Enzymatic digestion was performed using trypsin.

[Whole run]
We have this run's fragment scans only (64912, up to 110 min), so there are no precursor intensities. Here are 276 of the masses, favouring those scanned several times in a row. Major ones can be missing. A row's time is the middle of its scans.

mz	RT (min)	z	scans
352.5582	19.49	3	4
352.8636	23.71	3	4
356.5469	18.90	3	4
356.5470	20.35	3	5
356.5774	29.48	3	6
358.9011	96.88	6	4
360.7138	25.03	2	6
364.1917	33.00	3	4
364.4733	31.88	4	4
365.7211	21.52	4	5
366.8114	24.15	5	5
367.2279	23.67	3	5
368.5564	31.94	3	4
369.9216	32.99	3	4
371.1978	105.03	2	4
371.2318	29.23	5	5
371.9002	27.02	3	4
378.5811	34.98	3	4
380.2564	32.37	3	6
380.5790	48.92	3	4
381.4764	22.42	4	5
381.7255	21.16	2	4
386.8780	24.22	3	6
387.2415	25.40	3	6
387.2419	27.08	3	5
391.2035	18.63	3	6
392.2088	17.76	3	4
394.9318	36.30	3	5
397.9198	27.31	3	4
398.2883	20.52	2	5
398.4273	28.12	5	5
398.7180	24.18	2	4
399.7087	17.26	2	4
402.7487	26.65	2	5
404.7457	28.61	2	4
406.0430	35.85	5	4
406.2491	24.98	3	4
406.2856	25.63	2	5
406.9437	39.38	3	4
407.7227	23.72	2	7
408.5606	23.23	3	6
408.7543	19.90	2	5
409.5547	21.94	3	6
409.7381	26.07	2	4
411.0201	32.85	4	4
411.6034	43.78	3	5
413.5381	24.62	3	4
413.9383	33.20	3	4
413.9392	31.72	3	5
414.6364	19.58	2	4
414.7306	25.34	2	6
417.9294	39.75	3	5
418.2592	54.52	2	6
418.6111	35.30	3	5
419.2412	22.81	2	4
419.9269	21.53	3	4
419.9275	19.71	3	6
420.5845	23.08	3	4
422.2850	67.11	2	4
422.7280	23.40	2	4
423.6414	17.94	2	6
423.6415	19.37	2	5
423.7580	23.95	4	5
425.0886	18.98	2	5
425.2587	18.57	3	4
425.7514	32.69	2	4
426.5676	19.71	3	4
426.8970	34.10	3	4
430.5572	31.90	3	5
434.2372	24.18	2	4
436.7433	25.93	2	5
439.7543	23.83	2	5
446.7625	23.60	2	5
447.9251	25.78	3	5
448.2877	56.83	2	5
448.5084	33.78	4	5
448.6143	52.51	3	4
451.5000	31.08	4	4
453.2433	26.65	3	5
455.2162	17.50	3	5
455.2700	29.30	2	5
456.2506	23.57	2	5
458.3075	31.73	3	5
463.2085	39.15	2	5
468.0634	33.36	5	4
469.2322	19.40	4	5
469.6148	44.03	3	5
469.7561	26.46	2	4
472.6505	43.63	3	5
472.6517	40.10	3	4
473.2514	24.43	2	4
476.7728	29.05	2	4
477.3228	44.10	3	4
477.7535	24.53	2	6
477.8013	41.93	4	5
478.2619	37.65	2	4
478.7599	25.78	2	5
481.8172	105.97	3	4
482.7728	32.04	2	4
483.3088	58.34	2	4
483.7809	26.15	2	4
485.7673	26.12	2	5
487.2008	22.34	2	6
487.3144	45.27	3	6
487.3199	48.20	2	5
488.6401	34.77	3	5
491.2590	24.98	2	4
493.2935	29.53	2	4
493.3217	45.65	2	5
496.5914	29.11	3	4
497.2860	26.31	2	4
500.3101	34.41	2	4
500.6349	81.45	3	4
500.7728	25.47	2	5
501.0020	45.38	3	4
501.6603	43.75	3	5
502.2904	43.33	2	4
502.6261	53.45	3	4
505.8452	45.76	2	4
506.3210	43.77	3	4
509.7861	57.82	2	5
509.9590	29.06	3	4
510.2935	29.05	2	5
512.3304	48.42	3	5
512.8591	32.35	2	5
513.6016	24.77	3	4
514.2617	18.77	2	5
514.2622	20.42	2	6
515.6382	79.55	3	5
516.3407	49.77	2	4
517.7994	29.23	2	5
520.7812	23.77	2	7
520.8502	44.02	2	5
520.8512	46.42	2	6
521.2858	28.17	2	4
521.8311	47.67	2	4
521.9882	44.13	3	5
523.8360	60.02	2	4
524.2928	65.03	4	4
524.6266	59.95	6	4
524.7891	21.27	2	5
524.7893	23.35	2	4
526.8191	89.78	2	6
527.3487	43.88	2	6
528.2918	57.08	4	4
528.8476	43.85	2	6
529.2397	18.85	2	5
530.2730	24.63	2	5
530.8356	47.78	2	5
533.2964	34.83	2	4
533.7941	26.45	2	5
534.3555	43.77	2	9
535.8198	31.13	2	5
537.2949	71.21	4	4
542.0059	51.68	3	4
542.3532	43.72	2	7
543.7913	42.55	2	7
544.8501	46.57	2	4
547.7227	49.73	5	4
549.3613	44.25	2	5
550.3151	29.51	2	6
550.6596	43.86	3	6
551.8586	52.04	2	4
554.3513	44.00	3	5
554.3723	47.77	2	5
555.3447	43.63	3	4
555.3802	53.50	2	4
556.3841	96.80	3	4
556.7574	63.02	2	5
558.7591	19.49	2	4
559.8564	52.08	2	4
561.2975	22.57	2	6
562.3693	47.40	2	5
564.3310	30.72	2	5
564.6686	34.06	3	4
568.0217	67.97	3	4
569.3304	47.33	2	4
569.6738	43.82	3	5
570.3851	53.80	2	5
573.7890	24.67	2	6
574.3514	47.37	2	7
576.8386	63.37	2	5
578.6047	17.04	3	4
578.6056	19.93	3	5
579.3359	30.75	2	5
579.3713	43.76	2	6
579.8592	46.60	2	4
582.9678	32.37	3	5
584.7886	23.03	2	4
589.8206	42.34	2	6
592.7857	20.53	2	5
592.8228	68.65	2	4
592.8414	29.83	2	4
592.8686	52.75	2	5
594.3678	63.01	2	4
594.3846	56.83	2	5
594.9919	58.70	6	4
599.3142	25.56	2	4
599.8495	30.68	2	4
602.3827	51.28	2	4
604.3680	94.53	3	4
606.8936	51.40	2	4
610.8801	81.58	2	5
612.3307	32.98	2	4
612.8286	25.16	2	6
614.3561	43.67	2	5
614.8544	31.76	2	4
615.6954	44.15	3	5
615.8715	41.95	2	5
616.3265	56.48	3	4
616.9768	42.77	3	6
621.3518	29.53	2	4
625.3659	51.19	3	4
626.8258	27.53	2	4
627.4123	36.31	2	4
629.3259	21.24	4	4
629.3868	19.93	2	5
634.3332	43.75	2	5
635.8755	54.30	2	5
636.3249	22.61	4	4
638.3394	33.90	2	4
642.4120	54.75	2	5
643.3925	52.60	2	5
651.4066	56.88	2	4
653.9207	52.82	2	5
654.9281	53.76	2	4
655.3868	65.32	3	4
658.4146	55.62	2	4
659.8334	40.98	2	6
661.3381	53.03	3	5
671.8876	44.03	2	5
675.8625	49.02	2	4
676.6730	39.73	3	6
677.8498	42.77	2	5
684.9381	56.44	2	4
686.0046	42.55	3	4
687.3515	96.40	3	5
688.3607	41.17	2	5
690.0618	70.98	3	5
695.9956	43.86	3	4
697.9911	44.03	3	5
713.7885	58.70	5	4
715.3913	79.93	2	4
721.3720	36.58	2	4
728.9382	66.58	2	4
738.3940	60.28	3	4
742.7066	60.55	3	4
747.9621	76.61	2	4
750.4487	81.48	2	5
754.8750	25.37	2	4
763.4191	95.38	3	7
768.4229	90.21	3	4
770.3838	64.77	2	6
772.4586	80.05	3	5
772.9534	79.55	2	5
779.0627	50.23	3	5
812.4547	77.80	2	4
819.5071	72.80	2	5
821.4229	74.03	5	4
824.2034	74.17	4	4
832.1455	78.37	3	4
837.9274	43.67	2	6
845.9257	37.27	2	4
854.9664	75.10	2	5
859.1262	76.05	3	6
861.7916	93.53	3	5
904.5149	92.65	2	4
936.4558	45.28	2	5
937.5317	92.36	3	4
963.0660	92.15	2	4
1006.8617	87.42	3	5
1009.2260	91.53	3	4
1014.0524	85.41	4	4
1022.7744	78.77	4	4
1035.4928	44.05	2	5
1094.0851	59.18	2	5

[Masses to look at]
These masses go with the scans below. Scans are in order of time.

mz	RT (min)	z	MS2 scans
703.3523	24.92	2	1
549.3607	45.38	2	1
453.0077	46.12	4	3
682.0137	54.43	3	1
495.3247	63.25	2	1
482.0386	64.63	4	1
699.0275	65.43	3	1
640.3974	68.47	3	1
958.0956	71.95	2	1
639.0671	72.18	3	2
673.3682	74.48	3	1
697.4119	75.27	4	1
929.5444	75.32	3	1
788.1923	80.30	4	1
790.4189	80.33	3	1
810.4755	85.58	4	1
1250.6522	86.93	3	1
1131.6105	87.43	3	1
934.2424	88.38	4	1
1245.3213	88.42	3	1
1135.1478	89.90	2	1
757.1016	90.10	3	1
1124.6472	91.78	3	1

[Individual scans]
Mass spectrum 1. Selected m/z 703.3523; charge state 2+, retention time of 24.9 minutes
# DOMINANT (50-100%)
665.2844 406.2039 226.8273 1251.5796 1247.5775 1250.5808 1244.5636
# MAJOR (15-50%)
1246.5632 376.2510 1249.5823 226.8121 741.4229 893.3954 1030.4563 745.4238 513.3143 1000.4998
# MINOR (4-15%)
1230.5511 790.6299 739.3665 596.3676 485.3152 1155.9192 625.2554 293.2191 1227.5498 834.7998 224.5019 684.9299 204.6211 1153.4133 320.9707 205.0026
Assigned peaks: 406.20 -> y4; 665.28 -> y7; 893.40 -> y9; 1030.46 -> y10; 376.25 -> b1; 513.31 -> b2; 741.42 -> b4; 1000.50 -> b7; 485.32 -> a2
Peptide: [+304.2071]-AHIDSGDSSGR, 0.90

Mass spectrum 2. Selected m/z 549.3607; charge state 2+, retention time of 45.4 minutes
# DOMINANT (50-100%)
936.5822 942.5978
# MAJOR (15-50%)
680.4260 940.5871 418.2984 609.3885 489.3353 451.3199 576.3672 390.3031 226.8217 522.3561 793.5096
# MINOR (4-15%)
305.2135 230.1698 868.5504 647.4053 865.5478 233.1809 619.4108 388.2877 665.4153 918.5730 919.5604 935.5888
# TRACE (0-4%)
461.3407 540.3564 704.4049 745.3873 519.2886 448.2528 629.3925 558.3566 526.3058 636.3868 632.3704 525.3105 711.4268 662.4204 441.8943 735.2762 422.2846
Assigned peaks: -
Peptide: unidentified

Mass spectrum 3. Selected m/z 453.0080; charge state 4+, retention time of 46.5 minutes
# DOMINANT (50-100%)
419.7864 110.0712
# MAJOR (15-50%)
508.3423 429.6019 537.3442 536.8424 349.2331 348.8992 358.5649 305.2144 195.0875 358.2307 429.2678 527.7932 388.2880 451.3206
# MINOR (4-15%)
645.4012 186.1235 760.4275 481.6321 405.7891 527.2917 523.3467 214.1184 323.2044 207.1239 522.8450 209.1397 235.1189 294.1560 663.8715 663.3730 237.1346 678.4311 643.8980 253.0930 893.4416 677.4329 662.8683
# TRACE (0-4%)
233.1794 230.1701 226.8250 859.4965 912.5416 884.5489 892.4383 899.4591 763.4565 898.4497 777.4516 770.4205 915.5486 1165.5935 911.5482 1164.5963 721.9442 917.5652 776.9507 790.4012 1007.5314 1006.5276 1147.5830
Assigned peaks: -
Peptide: none found

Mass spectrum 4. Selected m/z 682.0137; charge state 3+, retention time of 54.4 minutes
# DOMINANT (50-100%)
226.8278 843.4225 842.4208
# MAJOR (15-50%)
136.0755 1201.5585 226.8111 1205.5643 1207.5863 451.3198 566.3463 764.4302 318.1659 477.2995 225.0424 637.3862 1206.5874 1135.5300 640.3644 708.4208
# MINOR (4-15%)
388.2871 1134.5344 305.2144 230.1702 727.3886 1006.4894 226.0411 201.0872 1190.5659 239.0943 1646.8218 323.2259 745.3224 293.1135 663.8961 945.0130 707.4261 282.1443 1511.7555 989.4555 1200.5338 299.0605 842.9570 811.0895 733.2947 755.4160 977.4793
Assigned peaks: 451.32 -> y1; 566.35 -> y2; 637.39 -> y3; 708.42 -> y4; 477.30 -> b2; 640.36 -> b3; 727.39 -> b4; 842.42 -> b5; 1134.53 -> b7; 1205.56 -> b8; 136.08 -> imm Y; 305.21 -> tag ion; 843.42 -> b5+i; 1135.53 -> b7+i
Peptide: [+304.2071]-TAYSDYEAEAADK[+304.2071] as its M+2 isotope, 0.99

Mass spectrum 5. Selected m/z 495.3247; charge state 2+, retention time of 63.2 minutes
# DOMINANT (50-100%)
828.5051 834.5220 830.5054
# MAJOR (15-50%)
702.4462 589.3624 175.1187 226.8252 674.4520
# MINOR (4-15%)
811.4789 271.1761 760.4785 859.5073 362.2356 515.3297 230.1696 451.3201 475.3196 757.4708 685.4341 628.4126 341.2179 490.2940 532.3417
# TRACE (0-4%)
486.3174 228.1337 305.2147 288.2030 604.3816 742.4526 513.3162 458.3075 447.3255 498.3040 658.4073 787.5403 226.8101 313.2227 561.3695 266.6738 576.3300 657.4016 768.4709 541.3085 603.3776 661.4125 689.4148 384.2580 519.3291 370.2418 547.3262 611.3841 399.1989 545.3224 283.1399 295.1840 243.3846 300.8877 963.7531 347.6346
Assigned peaks: 175.12 -> y1; 288.20 -> y2; 458.31 -> y4; 515.33 -> y5; 628.41 -> y6; 362.24 -> b1; 475.32 -> b2; 532.34 -> b3; 589.36 -> b4; 702.45 -> b5; 271.18 -> y2-NH3; 384.26 -> y3-NH3; 498.30 -> y5-NH3; 611.38 -> y6-NH3; 447.33 -> a2; 561.37 -> a4; 674.45 -> a5; 486.32 -> precursor-H2O(2+); 228.13 -> internal LGG; 341.22 -> internal LGGL; 305.21 -> tag ion
Peptide: [+304.2071]-GLGGLIR, 0.90

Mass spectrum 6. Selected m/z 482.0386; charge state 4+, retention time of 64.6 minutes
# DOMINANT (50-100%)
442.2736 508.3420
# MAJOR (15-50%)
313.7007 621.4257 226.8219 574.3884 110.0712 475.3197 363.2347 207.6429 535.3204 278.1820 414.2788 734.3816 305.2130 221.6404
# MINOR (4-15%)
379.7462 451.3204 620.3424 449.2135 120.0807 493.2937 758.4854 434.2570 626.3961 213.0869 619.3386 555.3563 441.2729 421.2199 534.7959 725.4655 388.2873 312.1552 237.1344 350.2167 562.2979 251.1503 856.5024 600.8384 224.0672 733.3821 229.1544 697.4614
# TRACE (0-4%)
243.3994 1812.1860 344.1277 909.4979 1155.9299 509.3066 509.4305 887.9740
Assigned peaks: 451.32 -> y1; 508.34 -> y2; 621.43 -> y3; 758.49 -> y4; 379.75 -> y4(2+); 535.32 -> y7(2+); 600.84 -> y8(2+); 442.27 -> b1; 221.64 -> b1(2+); 555.36 -> b2; 278.18 -> b2(2+); 626.40 -> b3; 313.70 -> b3(2+); 725.47 -> b4; 363.23 -> b4(2+); 856.50 -> b5; 534.80 -> b7(2+); 414.28 -> a1; 213.09 -> internal PD; 237.13 -> internal VH; 251.15 -> internal HL; 312.16 -> internal PDV; 344.13 -> internal MPD; 350.22 -> internal VHL; 449.21 -> internal PDVH; 562.30 -> internal PDVHL; 110.07 -> imm H; 305.21 -> tag ion
Peptide: [+304.2071]-HIAVMPDVHLGK[+304.2071], 0.99

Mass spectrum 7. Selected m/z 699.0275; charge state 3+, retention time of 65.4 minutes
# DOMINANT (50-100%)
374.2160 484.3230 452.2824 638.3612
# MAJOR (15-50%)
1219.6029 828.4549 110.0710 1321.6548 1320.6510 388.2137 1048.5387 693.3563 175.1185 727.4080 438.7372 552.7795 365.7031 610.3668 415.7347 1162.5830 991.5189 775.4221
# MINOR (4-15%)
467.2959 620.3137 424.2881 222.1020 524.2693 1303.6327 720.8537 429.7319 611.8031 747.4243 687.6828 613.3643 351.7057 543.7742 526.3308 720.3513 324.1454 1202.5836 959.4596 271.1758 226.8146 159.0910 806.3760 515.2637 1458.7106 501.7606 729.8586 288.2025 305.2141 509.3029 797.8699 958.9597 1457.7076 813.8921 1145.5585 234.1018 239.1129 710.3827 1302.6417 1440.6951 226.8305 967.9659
Assigned peaks: 175.12 -> y1; 288.20 -> y2; 484.32 -> y4; 613.36 -> y5; 727.41 -> y6; 828.45 -> y7; 991.52 -> y8; 1048.54 -> y9; 1162.58 -> y10; 1219.60 -> y11; 1320.65 -> y12; 1457.71 -> y13; 452.28 -> b1; 638.36 -> b2; 775.42 -> b3; 388.21 -> b3(2+); 438.74 -> b4(2+); 524.27 -> b6(2+); 552.78 -> b7(2+); 806.38 -> b11(2+); 271.18 -> y2-NH3; 467.30 -> y4-NH3; 710.38 -> y6-NH3; 1145.56 -> y10-NH3; 1202.58 -> y11-NH3; 1302.64 -> y12-H2O; 1303.63 -> y12-NH3; 1440.70 -> y13-NH3; 720.35 -> y13-H2O(2+); 813.89 -> y14-NH3(2+); 429.73 -> b4-H2O(2+); 515.26 -> b6-H2O(2+); 543.77 -> b7-H2O(2+); 797.87 -> b11-NH3(2+); 424.29 -> a1; 610.37 -> a2; 747.42 -> a3; 693.36 -> precursor-NH3(3+); 239.11 -> internal HT; 324.15 -> internal WH; 110.07 -> imm H; 159.09 -> imm W; 305.21 -> tag ion; 720.85 -> y13-H2O(2+)+i; 1321.65 -> y12+i; 1458.71 -> y13+i
Peptide: [+304.2071]-FWHTGNGYTNEPVLR, 0.99

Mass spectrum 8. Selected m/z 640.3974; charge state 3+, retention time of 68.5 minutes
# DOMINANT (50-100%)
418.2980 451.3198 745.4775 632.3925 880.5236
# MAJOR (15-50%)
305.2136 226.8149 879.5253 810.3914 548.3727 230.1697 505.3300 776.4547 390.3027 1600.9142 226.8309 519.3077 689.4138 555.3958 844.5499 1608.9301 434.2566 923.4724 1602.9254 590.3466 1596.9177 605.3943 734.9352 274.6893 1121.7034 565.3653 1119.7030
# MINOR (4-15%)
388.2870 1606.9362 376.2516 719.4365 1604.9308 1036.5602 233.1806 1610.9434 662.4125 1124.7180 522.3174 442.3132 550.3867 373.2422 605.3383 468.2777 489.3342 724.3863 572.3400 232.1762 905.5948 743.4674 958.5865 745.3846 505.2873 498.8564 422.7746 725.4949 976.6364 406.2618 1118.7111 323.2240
Assigned peaks: 451.32 -> y1; 442.31 -> y2(2+); 498.86 -> y3(2+); 555.40 -> y4(2+); 743.47 -> y7(2+); 434.26 -> b1; 505.29 -> b2; 810.39 -> b4; 923.47 -> b5; 1036.56 -> b6; 734.94 -> b7(2+); 406.26 -> a1; 305.21 -> tag ion
Peptide: [+304.2071]-EAW[+3.9949]DIIK[+304.2071]K[+304.2071], 0.90

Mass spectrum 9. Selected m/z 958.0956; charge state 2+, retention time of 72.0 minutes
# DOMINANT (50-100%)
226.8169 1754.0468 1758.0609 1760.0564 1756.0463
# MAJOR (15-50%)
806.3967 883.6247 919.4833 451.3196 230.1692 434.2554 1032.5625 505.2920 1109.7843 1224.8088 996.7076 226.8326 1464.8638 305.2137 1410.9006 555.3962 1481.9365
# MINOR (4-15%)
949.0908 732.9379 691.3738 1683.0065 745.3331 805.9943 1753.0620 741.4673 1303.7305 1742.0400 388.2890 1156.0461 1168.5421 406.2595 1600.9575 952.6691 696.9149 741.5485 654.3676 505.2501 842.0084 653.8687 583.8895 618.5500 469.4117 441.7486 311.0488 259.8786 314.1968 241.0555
Against scan 8, this peptide measures about 3.99 Da lighter. Recurring here: that scan's b1, b2, y1 and y4(2+). Moved by the same mass, divided by the ion's charge: scan 8's b4 to 806.40, b5 to 919.48, b6 to 1032.56, b7(2+) to 732.94, y7(2+) to 741.47.
Assigned peaks: 451.32 -> y1; 883.62 -> y2; 996.71 -> y3; 1109.78 -> y4; 555.40 -> y4(2+); 1224.81 -> y5; 1410.90 -> y6; 1481.94 -> y7; 741.47 -> y7(2+); 434.26 -> b1; 505.29 -> b2; 691.37 -> b3; 806.40 -> b4; 919.48 -> b5; 1032.56 -> b6; 1464.86 -> b7; 732.94 -> b7(2+); 406.26 -> a1; 949.09 -> precursor-H2O(2+); 305.21 -> tag ion
Peptide: [+304.2071]-EAWDIIK[+304.2071]K[+304.2071], 0.99

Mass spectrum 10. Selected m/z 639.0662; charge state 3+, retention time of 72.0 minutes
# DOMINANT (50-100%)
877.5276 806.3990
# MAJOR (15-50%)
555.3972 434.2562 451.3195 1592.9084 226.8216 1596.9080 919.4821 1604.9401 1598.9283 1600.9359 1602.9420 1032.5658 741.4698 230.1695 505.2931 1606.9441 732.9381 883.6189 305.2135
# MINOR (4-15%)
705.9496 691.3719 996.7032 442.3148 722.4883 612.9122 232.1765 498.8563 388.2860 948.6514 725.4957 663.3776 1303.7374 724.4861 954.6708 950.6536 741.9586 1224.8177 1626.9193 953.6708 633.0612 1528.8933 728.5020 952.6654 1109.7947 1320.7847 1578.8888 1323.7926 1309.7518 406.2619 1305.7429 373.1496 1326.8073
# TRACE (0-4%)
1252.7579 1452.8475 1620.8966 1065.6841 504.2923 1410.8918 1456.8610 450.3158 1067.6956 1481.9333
Same neutral mass as scan 9, in a different charge state and at about the same time. The peaks in common include scan 9's y2, y3, y4, y4(2+), y5, y6, y7 and y7(2+).
Assigned peaks: 451.32 -> y1; 883.62 -> y2; 442.31 -> y2(2+); 996.70 -> y3; 498.86 -> y3(2+); 1109.79 -> y4; 555.40 -> y4(2+); 1224.82 -> y5; 612.91 -> y5(2+); 1410.89 -> y6; 705.95 -> y6(2+); 1481.93 -> y7; 741.47 -> y7(2+); 434.26 -> b1; 505.29 -> b2; 691.37 -> b3; 806.40 -> b4; 919.48 -> b5; 1032.57 -> b6; 732.94 -> b7(2+); 406.26 -> a1; 663.38 -> a3; 633.06 -> precursor-H2O(3+); 373.15 -> internal AWD; 305.21 -> tag ion
Peptide: [+304.2071]-EAWDIIK[+304.2071]K[+304.2071], 0.99

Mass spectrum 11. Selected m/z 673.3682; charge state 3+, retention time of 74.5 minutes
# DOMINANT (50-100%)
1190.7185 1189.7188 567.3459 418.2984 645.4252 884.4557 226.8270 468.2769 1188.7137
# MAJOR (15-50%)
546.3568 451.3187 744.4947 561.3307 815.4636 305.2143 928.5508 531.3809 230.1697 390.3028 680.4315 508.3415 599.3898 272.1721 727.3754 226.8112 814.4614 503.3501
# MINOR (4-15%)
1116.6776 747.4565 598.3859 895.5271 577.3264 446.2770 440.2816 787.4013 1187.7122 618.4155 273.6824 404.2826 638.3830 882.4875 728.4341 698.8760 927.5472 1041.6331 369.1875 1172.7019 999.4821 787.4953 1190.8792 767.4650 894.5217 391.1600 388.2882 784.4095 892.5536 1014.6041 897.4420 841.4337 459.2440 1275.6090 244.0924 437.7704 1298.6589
Assigned peaks: 272.17 -> y2; 787.40 -> y7; 884.46 -> y8; 999.48 -> y9; 418.30 -> b1; 546.36 -> b2; 645.43 -> b3; 744.49 -> b4; 369.19 -> y3-NH3; 390.30 -> a1; 391.16 -> internal FQD; 305.21 -> tag ion
Peptide: [+304.2071]-IQVVFQDPNSSLNPR, 0.99

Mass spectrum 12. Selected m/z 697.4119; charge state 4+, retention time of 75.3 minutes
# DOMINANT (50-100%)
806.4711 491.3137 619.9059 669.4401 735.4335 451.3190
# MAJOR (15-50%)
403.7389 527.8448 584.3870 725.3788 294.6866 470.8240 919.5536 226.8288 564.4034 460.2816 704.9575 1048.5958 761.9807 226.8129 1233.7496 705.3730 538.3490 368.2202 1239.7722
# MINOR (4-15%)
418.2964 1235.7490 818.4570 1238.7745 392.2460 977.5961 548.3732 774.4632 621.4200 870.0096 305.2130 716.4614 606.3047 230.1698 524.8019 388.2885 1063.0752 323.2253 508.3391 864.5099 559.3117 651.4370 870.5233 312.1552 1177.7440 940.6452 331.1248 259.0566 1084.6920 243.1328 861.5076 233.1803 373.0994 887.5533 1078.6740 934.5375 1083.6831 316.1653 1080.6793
Assigned peaks: 451.32 -> y1; 940.65 -> y3; 470.82 -> y3(2+); 527.84 -> y4(2+); 584.39 -> y5(2+); 619.91 -> y6(2+); 669.44 -> y7(2+); 704.96 -> y8(2+); 761.98 -> y9(2+); 870.01 -> y11(2+); 934.54 -> y12(2+); 392.25 -> b1; 491.31 -> b2; 735.43 -> b4; 806.47 -> b5; 919.55 -> b6; 1048.60 -> b7; 861.51 -> y11-NH3(2+); 243.13 -> internal LE; 316.17 -> internal PFA; 331.12 -> internal SEN; 305.21 -> tag ion
Peptide: [+304.2071]-SVPFALESENAVALNGK[+304.2071]K[+304.2071], 0.99

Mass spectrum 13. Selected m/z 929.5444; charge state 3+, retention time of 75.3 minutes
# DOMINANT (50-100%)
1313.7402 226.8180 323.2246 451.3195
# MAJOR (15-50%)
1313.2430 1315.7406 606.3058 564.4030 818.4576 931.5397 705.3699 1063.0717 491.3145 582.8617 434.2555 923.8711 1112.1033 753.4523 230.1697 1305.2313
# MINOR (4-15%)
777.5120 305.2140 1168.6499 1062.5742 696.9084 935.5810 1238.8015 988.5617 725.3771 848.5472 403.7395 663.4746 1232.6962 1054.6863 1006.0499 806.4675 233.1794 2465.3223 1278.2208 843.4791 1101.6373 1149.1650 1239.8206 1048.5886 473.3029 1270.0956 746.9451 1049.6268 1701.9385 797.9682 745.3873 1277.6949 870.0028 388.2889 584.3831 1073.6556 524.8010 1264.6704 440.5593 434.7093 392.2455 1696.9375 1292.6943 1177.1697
The same neutral mass as scan 12, at another charge and at about the same time. Recurring here: that scan's b1, b2, b5, b7, y1, y5(2+) and y11(2+).
Assigned peaks: 451.32 -> y1; 1054.69 -> y4; 584.38 -> y5(2+); 1238.80 -> y6; 870.00 -> y11(2+); 392.25 -> b1; 491.31 -> b2; 806.47 -> b5; 1048.59 -> b7; 1264.67 -> b9; 1168.65 -> b17(2+); 473.30 -> b2-H2O; 923.87 -> precursor-NH3(3+); 305.21 -> tag ion
Peptide: [+304.2071]-SVPFALESENAVALNGK[+304.2071]K[+304.2071], 0.99

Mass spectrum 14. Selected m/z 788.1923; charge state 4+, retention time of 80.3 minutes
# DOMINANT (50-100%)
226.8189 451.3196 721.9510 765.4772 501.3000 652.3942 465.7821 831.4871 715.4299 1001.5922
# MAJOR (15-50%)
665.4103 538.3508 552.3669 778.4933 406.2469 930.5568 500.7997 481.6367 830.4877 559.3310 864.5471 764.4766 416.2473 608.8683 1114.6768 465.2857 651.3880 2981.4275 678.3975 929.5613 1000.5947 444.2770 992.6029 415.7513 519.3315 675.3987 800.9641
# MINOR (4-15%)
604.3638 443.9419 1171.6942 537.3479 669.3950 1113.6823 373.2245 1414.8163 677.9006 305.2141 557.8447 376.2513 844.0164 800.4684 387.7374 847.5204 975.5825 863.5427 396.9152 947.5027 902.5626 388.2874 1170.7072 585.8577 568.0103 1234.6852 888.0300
Assigned peaks: 451.32 -> y1; 552.37 -> y2; 715.43 -> y3; 376.25 -> b1; 559.33 -> b5(2+); 373.22 -> b5(3+); 608.87 -> b6(2+); 406.25 -> b6(3+); 665.41 -> b7(2+); 443.94 -> b7(3+); 721.95 -> b8(2+); 481.64 -> b8(3+); 778.49 -> b9(2+); 519.33 -> b9(3+); 844.02 -> b10(2+); 305.21 -> tag ion; 444.28 -> b7(3+)+i
Peptide: [+304.2071]-AHK[+304.2071]GDVILIMSN[+0.9840]GGFDGIYTK[+304.2071], 0.90

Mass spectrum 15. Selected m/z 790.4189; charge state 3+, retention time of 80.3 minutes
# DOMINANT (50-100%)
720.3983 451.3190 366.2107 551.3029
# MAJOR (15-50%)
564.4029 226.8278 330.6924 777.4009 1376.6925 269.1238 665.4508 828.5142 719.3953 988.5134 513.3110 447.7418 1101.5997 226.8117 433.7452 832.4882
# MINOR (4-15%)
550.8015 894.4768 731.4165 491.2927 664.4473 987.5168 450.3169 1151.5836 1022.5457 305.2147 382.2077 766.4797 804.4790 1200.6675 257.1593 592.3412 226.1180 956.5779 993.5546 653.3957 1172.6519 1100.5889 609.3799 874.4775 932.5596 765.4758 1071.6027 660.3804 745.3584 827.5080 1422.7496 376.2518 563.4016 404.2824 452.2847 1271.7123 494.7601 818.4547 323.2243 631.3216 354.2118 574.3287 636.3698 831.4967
Assigned peaks: 574.33 -> y5; 818.45 -> y7; 1022.55 -> y9; 1151.58 -> y10; 1376.69 -> y12; 376.25 -> b1; 513.31 -> b2; 257.16 -> b2(2+); 660.38 -> b3; 330.69 -> b3(2+); 731.42 -> b4; 366.21 -> b4(2+); 894.48 -> b5; 447.74 -> b5(2+); 993.55 -> b6; 631.32 -> y11-H2O(2+); 305.21 -> tag ion
Peptide: [+304.2071]-AHFAYVPQEGFIMNATLR, 0.99

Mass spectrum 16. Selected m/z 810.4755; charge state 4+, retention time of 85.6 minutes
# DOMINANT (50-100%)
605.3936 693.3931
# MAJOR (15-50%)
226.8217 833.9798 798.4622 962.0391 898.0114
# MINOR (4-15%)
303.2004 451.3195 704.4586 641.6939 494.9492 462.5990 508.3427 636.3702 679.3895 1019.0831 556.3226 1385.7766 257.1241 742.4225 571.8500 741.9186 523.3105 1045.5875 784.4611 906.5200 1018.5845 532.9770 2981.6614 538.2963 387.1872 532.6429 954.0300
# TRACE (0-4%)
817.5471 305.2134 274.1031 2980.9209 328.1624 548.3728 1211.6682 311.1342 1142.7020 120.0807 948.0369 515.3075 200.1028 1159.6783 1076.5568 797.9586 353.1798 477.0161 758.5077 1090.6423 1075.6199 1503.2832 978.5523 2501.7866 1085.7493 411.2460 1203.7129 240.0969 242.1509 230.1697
Assigned peaks: 451.32 -> y1; 508.34 -> y2; 605.39 -> y3; 303.20 -> y3(2+); 704.46 -> y4; 817.55 -> y5; 1090.64 -> y8; 1203.71 -> y9; 515.31 -> b6(2+); 1142.70 -> b7; 571.85 -> b7(2+); 636.37 -> b8(2+); 1385.78 -> b9; 693.39 -> b9(2+); 741.92 -> b10(2+); 798.46 -> b11(2+); 833.98 -> b12(2+); 898.01 -> b13(2+); 962.04 -> b14(2+); 1018.58 -> b15(2+); 1211.67 -> b19(2+); 200.10 -> internal AQ; 242.15 -> internal IQ; 257.12 -> internal QQ; 274.10 -> internal SGE; 328.16 -> internal AQQ; 387.19 -> internal LSGE; 538.30 -> internal PLAQQ; 305.21 -> tag ion; 742.42 -> b10(2+)+i; 1019.08 -> b15(2+)+i
Peptide: [+304.2071]-RAIQQQIENPLAQQILSGELVPGK[+304.2071], 0.99

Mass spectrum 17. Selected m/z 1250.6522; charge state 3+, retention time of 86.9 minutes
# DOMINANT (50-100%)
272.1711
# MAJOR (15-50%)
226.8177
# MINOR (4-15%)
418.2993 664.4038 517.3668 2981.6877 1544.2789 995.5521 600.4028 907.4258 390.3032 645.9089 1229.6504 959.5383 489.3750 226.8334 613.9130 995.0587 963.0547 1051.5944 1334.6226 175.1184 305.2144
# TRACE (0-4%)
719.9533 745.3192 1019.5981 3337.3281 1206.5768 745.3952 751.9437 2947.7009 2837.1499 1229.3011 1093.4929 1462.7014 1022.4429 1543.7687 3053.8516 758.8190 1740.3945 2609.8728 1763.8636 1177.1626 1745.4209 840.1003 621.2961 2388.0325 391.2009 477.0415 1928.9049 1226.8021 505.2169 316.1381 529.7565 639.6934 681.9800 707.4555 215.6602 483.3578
Assigned peaks: 175.12 -> y1; 272.17 -> y2; 621.30 -> y5; 907.43 -> y8; 1022.44 -> y9; 1093.49 -> y10; 1206.58 -> y11; 1334.62 -> y12; 1462.70 -> y13; 1543.77 -> y25(2+); 418.30 -> b1; 517.37 -> b2; 664.40 -> b3; 645.91 -> b6(2+); 751.94 -> b8(2+); 959.54 -> b12(2+); 995.06 -> b13(2+); 1051.59 -> b14(2+); 600.40 -> b3-CH4SO; 390.30 -> a1; 489.38 -> a2; 305.21 -> tag ion; 995.55 -> b13(2+)+i; 1544.28 -> y25(2+)+i
Peptide: [+304.2071]-IVM[+15.9949]PPK[+304.2071]PDENTAALWQQLADAQSSFDPR, 0.99

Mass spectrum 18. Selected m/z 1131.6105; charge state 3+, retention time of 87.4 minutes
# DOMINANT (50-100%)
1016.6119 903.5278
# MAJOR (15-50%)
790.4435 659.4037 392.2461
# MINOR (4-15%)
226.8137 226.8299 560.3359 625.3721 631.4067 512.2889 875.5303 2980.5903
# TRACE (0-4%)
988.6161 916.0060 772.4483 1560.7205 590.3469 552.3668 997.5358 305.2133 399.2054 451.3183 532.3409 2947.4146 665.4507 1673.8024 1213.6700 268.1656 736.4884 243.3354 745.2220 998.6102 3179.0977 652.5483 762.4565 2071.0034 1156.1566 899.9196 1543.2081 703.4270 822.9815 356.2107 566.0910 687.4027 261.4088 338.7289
Assigned peaks: 451.32 -> y1; 552.37 -> y2; 665.45 -> y3; 736.49 -> y4; 1213.67 -> y8; 687.40 -> b9(2+); 772.45 -> b11(2+); 916.01 -> b14(2+); 997.54 -> b15(2+); 305.21 -> tag ion
Peptide: [+304.2071]-FRPQLNLAEVATGEYWYGEQALTK[+304.2071], 0.90

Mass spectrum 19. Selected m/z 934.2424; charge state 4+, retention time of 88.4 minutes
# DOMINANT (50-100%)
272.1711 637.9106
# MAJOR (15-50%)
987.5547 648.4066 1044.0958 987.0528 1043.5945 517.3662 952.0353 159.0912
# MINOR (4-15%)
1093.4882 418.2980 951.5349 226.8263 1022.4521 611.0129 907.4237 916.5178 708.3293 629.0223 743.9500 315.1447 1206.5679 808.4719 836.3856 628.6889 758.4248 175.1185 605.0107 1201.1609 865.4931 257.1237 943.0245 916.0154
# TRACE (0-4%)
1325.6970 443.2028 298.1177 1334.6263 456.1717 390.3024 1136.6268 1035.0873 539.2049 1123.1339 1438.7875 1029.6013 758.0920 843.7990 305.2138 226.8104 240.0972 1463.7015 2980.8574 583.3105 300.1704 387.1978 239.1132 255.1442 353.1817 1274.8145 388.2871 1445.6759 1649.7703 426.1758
Relative to scan 17, the neutral mass is about 15.99 Da lighter. Recurring here: that scan's b2, y1, y2, y8, y9, y10, y11 and y12. Moved by the same mass, divided by the ion's charge: that scan's b3 to 648.41, b6(2+) to 637.91, b8(2+) to 743.95, b12(2+) to 951.53, b13(2+) to 987.05.
Assigned peaks: 175.12 -> y1; 272.17 -> y2; 387.20 -> y3; 708.33 -> y6; 836.39 -> y7; 907.42 -> y8; 1022.45 -> y9; 1093.49 -> y10; 1206.57 -> y11; 1334.63 -> y12; 418.30 -> b1; 517.37 -> b2; 648.41 -> b3; 1274.81 -> b6; 637.91 -> b6(2+); 743.95 -> b8(2+); 808.47 -> b9(2+); 865.49 -> b10(2+); 916.02 -> b11(2+); 951.53 -> b12(2+); 987.05 -> b13(2+); 1043.59 -> b14(2+); 1136.63 -> b15(2+); 255.14 -> y2-NH3; 943.02 -> b12-NH3(2+); 1035.09 -> b14-NH3(2+); 390.30 -> a1; 257.12 -> internal QQ; 300.17 -> internal LW; 315.14 -> internal WQ; 443.20 -> internal WQQ; 456.17 -> internal PDEN; 159.09 -> imm W; 305.21 -> tag ion; 916.52 -> b11(2+)+i; 952.04 -> b12(2+)+i; 987.55 -> b13(2+)+i; 1044.10 -> b14(2+)+i
Peptide: [+304.2071]-IVMPPK[+304.2071]PDENTAALWQQLADAQSSFDPR, 0.99

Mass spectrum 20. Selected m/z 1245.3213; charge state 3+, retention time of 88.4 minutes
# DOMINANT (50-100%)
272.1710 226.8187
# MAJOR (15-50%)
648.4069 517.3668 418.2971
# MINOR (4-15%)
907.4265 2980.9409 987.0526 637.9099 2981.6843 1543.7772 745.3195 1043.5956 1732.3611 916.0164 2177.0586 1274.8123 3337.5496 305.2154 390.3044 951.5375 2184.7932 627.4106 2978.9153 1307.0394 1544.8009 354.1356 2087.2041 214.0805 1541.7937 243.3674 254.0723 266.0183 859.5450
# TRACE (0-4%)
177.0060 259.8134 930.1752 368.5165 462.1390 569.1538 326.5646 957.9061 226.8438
The same neutral mass as scan 19, in a different charge state and at about the same time. Shared peaks include scan 19's b6, b6(2+), b11(2+), b12(2+), b13(2+), b14(2+), y2 and y8.
Assigned peaks: 272.17 -> y2; 907.43 -> y8; 1543.78 -> y25(2+); 418.30 -> b1; 517.37 -> b2; 648.41 -> b3; 1274.81 -> b6; 637.91 -> b6(2+); 916.02 -> b11(2+); 951.54 -> b12(2+); 987.05 -> b13(2+); 1043.60 -> b14(2+); 390.30 -> a1; 627.41 -> internal PPK[+304.2071]; 305.22 -> tag ion
Peptide: [+304.2071]-IVMPPK[+304.2071]PDENTAALWQQLADAQSSFDPR, 0.90

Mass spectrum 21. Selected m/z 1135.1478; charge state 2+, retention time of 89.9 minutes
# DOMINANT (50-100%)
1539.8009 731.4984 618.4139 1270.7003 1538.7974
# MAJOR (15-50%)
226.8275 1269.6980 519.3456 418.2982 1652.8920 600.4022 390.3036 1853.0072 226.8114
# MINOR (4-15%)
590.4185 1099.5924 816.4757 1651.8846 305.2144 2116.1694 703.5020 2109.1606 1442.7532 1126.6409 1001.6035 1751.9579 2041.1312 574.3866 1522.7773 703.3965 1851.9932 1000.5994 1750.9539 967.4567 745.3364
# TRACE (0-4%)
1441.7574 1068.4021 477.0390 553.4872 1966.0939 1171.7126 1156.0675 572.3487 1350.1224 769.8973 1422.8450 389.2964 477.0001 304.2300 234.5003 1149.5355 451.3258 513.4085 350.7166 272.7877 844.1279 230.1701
Assigned peaks: 572.35 -> y5; 703.40 -> y6; 816.48 -> y7; 1099.59 -> y10; 1269.70 -> y12; 1441.76 -> y14; 1538.80 -> y15; 769.90 -> y15(2+); 1651.88 -> y16; 1750.95 -> y17; 1851.99 -> y18; 418.30 -> b1; 519.35 -> b2; 618.41 -> b3; 731.50 -> b4; 1000.60 -> b7; 600.40 -> b3-H2O; 390.30 -> a1; 590.42 -> a3; 703.50 -> a4; 1126.64 -> precursor-NH3(2+); 305.21 -> tag ion; 1001.60 -> b7+i; 1270.70 -> y12+i; 1442.75 -> y14+i; 1751.96 -> y17+i
Peptide: [+304.2071]-LTVIPGDGIGPEIMAQVVR, 0.99

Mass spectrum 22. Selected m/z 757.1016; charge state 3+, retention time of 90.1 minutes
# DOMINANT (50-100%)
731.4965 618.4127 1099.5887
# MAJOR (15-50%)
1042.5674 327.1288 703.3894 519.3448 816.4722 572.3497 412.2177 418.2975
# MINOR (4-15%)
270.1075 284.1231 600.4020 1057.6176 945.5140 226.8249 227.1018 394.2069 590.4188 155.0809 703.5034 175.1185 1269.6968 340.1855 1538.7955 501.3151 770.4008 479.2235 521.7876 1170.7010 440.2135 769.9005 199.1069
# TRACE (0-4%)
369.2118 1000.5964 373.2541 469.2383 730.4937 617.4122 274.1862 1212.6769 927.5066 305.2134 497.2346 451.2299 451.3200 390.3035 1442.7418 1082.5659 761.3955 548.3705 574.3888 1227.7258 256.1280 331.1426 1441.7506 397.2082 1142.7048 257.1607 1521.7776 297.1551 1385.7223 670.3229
The same neutral mass as scan 21, in a different charge state and at about the same time. Recurring here: scan 21's y5, y6, y7, y10, y12, y14, y15 and y15(2+).
Assigned peaks: 175.12 -> y1; 274.19 -> y2; 373.25 -> y3; 501.32 -> y4; 572.35 -> y5; 703.39 -> y6; 816.47 -> y7; 945.51 -> y8; 1042.57 -> y9; 521.79 -> y9(2+); 1099.59 -> y10; 1212.68 -> y11; 1269.70 -> y12; 1441.75 -> y14; 1538.80 -> y15; 769.90 -> y15(2+); 418.30 -> b1; 519.34 -> b2; 618.41 -> b3; 731.50 -> b4; 1000.60 -> b7; 1057.62 -> b8; 1170.70 -> b9; 1227.73 -> b10; 257.16 -> y2-NH3; 927.51 -> y8-H2O; 1082.57 -> y10-NH3; 1521.78 -> y15-NH3; 600.40 -> b3-H2O; 390.30 -> a1; 590.42 -> a3; 703.50 -> a4; 1142.70 -> a9; 155.08 -> internal PG; 199.11 -> internal PE-CO; 227.10 -> internal PE; 270.11 -> internal PGD; 284.12 -> internal GPE; 327.13 -> internal PGDG; 331.14 -> internal MAQ; 340.19 -> internal PEI; 397.21 -> internal IGPE; 440.21 -> internal PGDGI; 497.23 -> internal PGDGIG; 670.32 -> internal PEIMAQ; 305.21 -> tag ion; 770.40 -> y15(2+)+i; 1442.74 -> y14+i
Peptide: [+304.2071]-LTVIPGDGIGPEIMAQVVR, 0.99

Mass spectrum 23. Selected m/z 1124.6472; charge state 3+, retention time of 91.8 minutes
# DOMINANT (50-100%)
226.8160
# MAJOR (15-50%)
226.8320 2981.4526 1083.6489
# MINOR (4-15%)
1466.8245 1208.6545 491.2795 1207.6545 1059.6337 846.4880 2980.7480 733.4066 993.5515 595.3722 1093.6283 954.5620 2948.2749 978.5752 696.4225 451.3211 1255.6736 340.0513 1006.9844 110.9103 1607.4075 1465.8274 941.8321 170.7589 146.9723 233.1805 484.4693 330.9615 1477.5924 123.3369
Assigned peaks: 451.32 -> y1; 595.37 -> y3; 696.42 -> y4; 1465.83 -> y11; 491.28 -> b2; 733.41 -> b4; 846.49 -> b5; 993.55 -> b6; 1207.65 -> b8; 1208.65 -> b8+i
Peptide: [+304.2071]-ADLEIFVDPLGK[+304.2071]PLPFSEVTGSK[+304.2071], 0.90

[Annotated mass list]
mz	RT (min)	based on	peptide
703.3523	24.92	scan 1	[+304.2071]-AHIDSGDSSGR
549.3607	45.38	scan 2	unassigned
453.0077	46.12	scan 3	unassigned
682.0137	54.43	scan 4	[+304.2071]-TAYSDYEAEAADK[+304.2071] as its M+2 isotope
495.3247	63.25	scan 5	[+304.2071]-GLGGLIR
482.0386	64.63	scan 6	[+304.2071]-HIAVMPDVHLGK[+304.2071]
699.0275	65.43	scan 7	[+304.2071]-FWHTGNGYTNEPVLR
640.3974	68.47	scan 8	[+304.2071]-EAW[+3.9949]DIIK[+304.2071]K[+304.2071]
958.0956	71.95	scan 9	[+304.2071]-EAWDIIK[+304.2071]K[+304.2071]
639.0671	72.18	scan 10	[+304.2071]-EAWDIIK[+304.2071]K[+304.2071]
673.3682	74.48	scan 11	[+304.2071]-IQVVFQDPNSSLNPR
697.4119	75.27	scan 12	[+304.2071]-SVPFALESENAVALNGK[+304.2071]K[+304.2071]
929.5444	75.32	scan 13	[+304.2071]-SVPFALESENAVALNGK[+304.2071]K[+304.2071]
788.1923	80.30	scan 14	[+304.2071]-AHK[+304.2071]GDVILIMSN[+0.9840]GGFDGIYTK[+304.2071]
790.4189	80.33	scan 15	[+304.2071]-AHFAYVPQEGFIMNATLR
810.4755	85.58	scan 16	[+304.2071]-RAIQQQIENPLAQQILSGELVPGK[+304.2071]
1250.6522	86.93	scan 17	[+304.2071]-IVM[+15.9949]PPK[+304.2071]PDENTAALWQQLADAQSSFDPR
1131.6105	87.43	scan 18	[+304.2071]-FRPQLNLAEVATGEYWYGEQALTK[+304.2071]
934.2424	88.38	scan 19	[+304.2071]-IVMPPK[+304.2071]PDENTAALWQQLADAQSSFDPR
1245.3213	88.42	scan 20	[+304.2071]-IVMPPK[+304.2071]PDENTAALWQQLADAQSSFDPR
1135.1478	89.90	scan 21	[+304.2071]-LTVIPGDGIGPEIMAQVVR
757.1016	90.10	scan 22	[+304.2071]-LTVIPGDGIGPEIMAQVVR
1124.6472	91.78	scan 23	[+304.2071]-ADLEIFVDPLGK[+304.2071]PLPFSEVTGSK[+304.2071]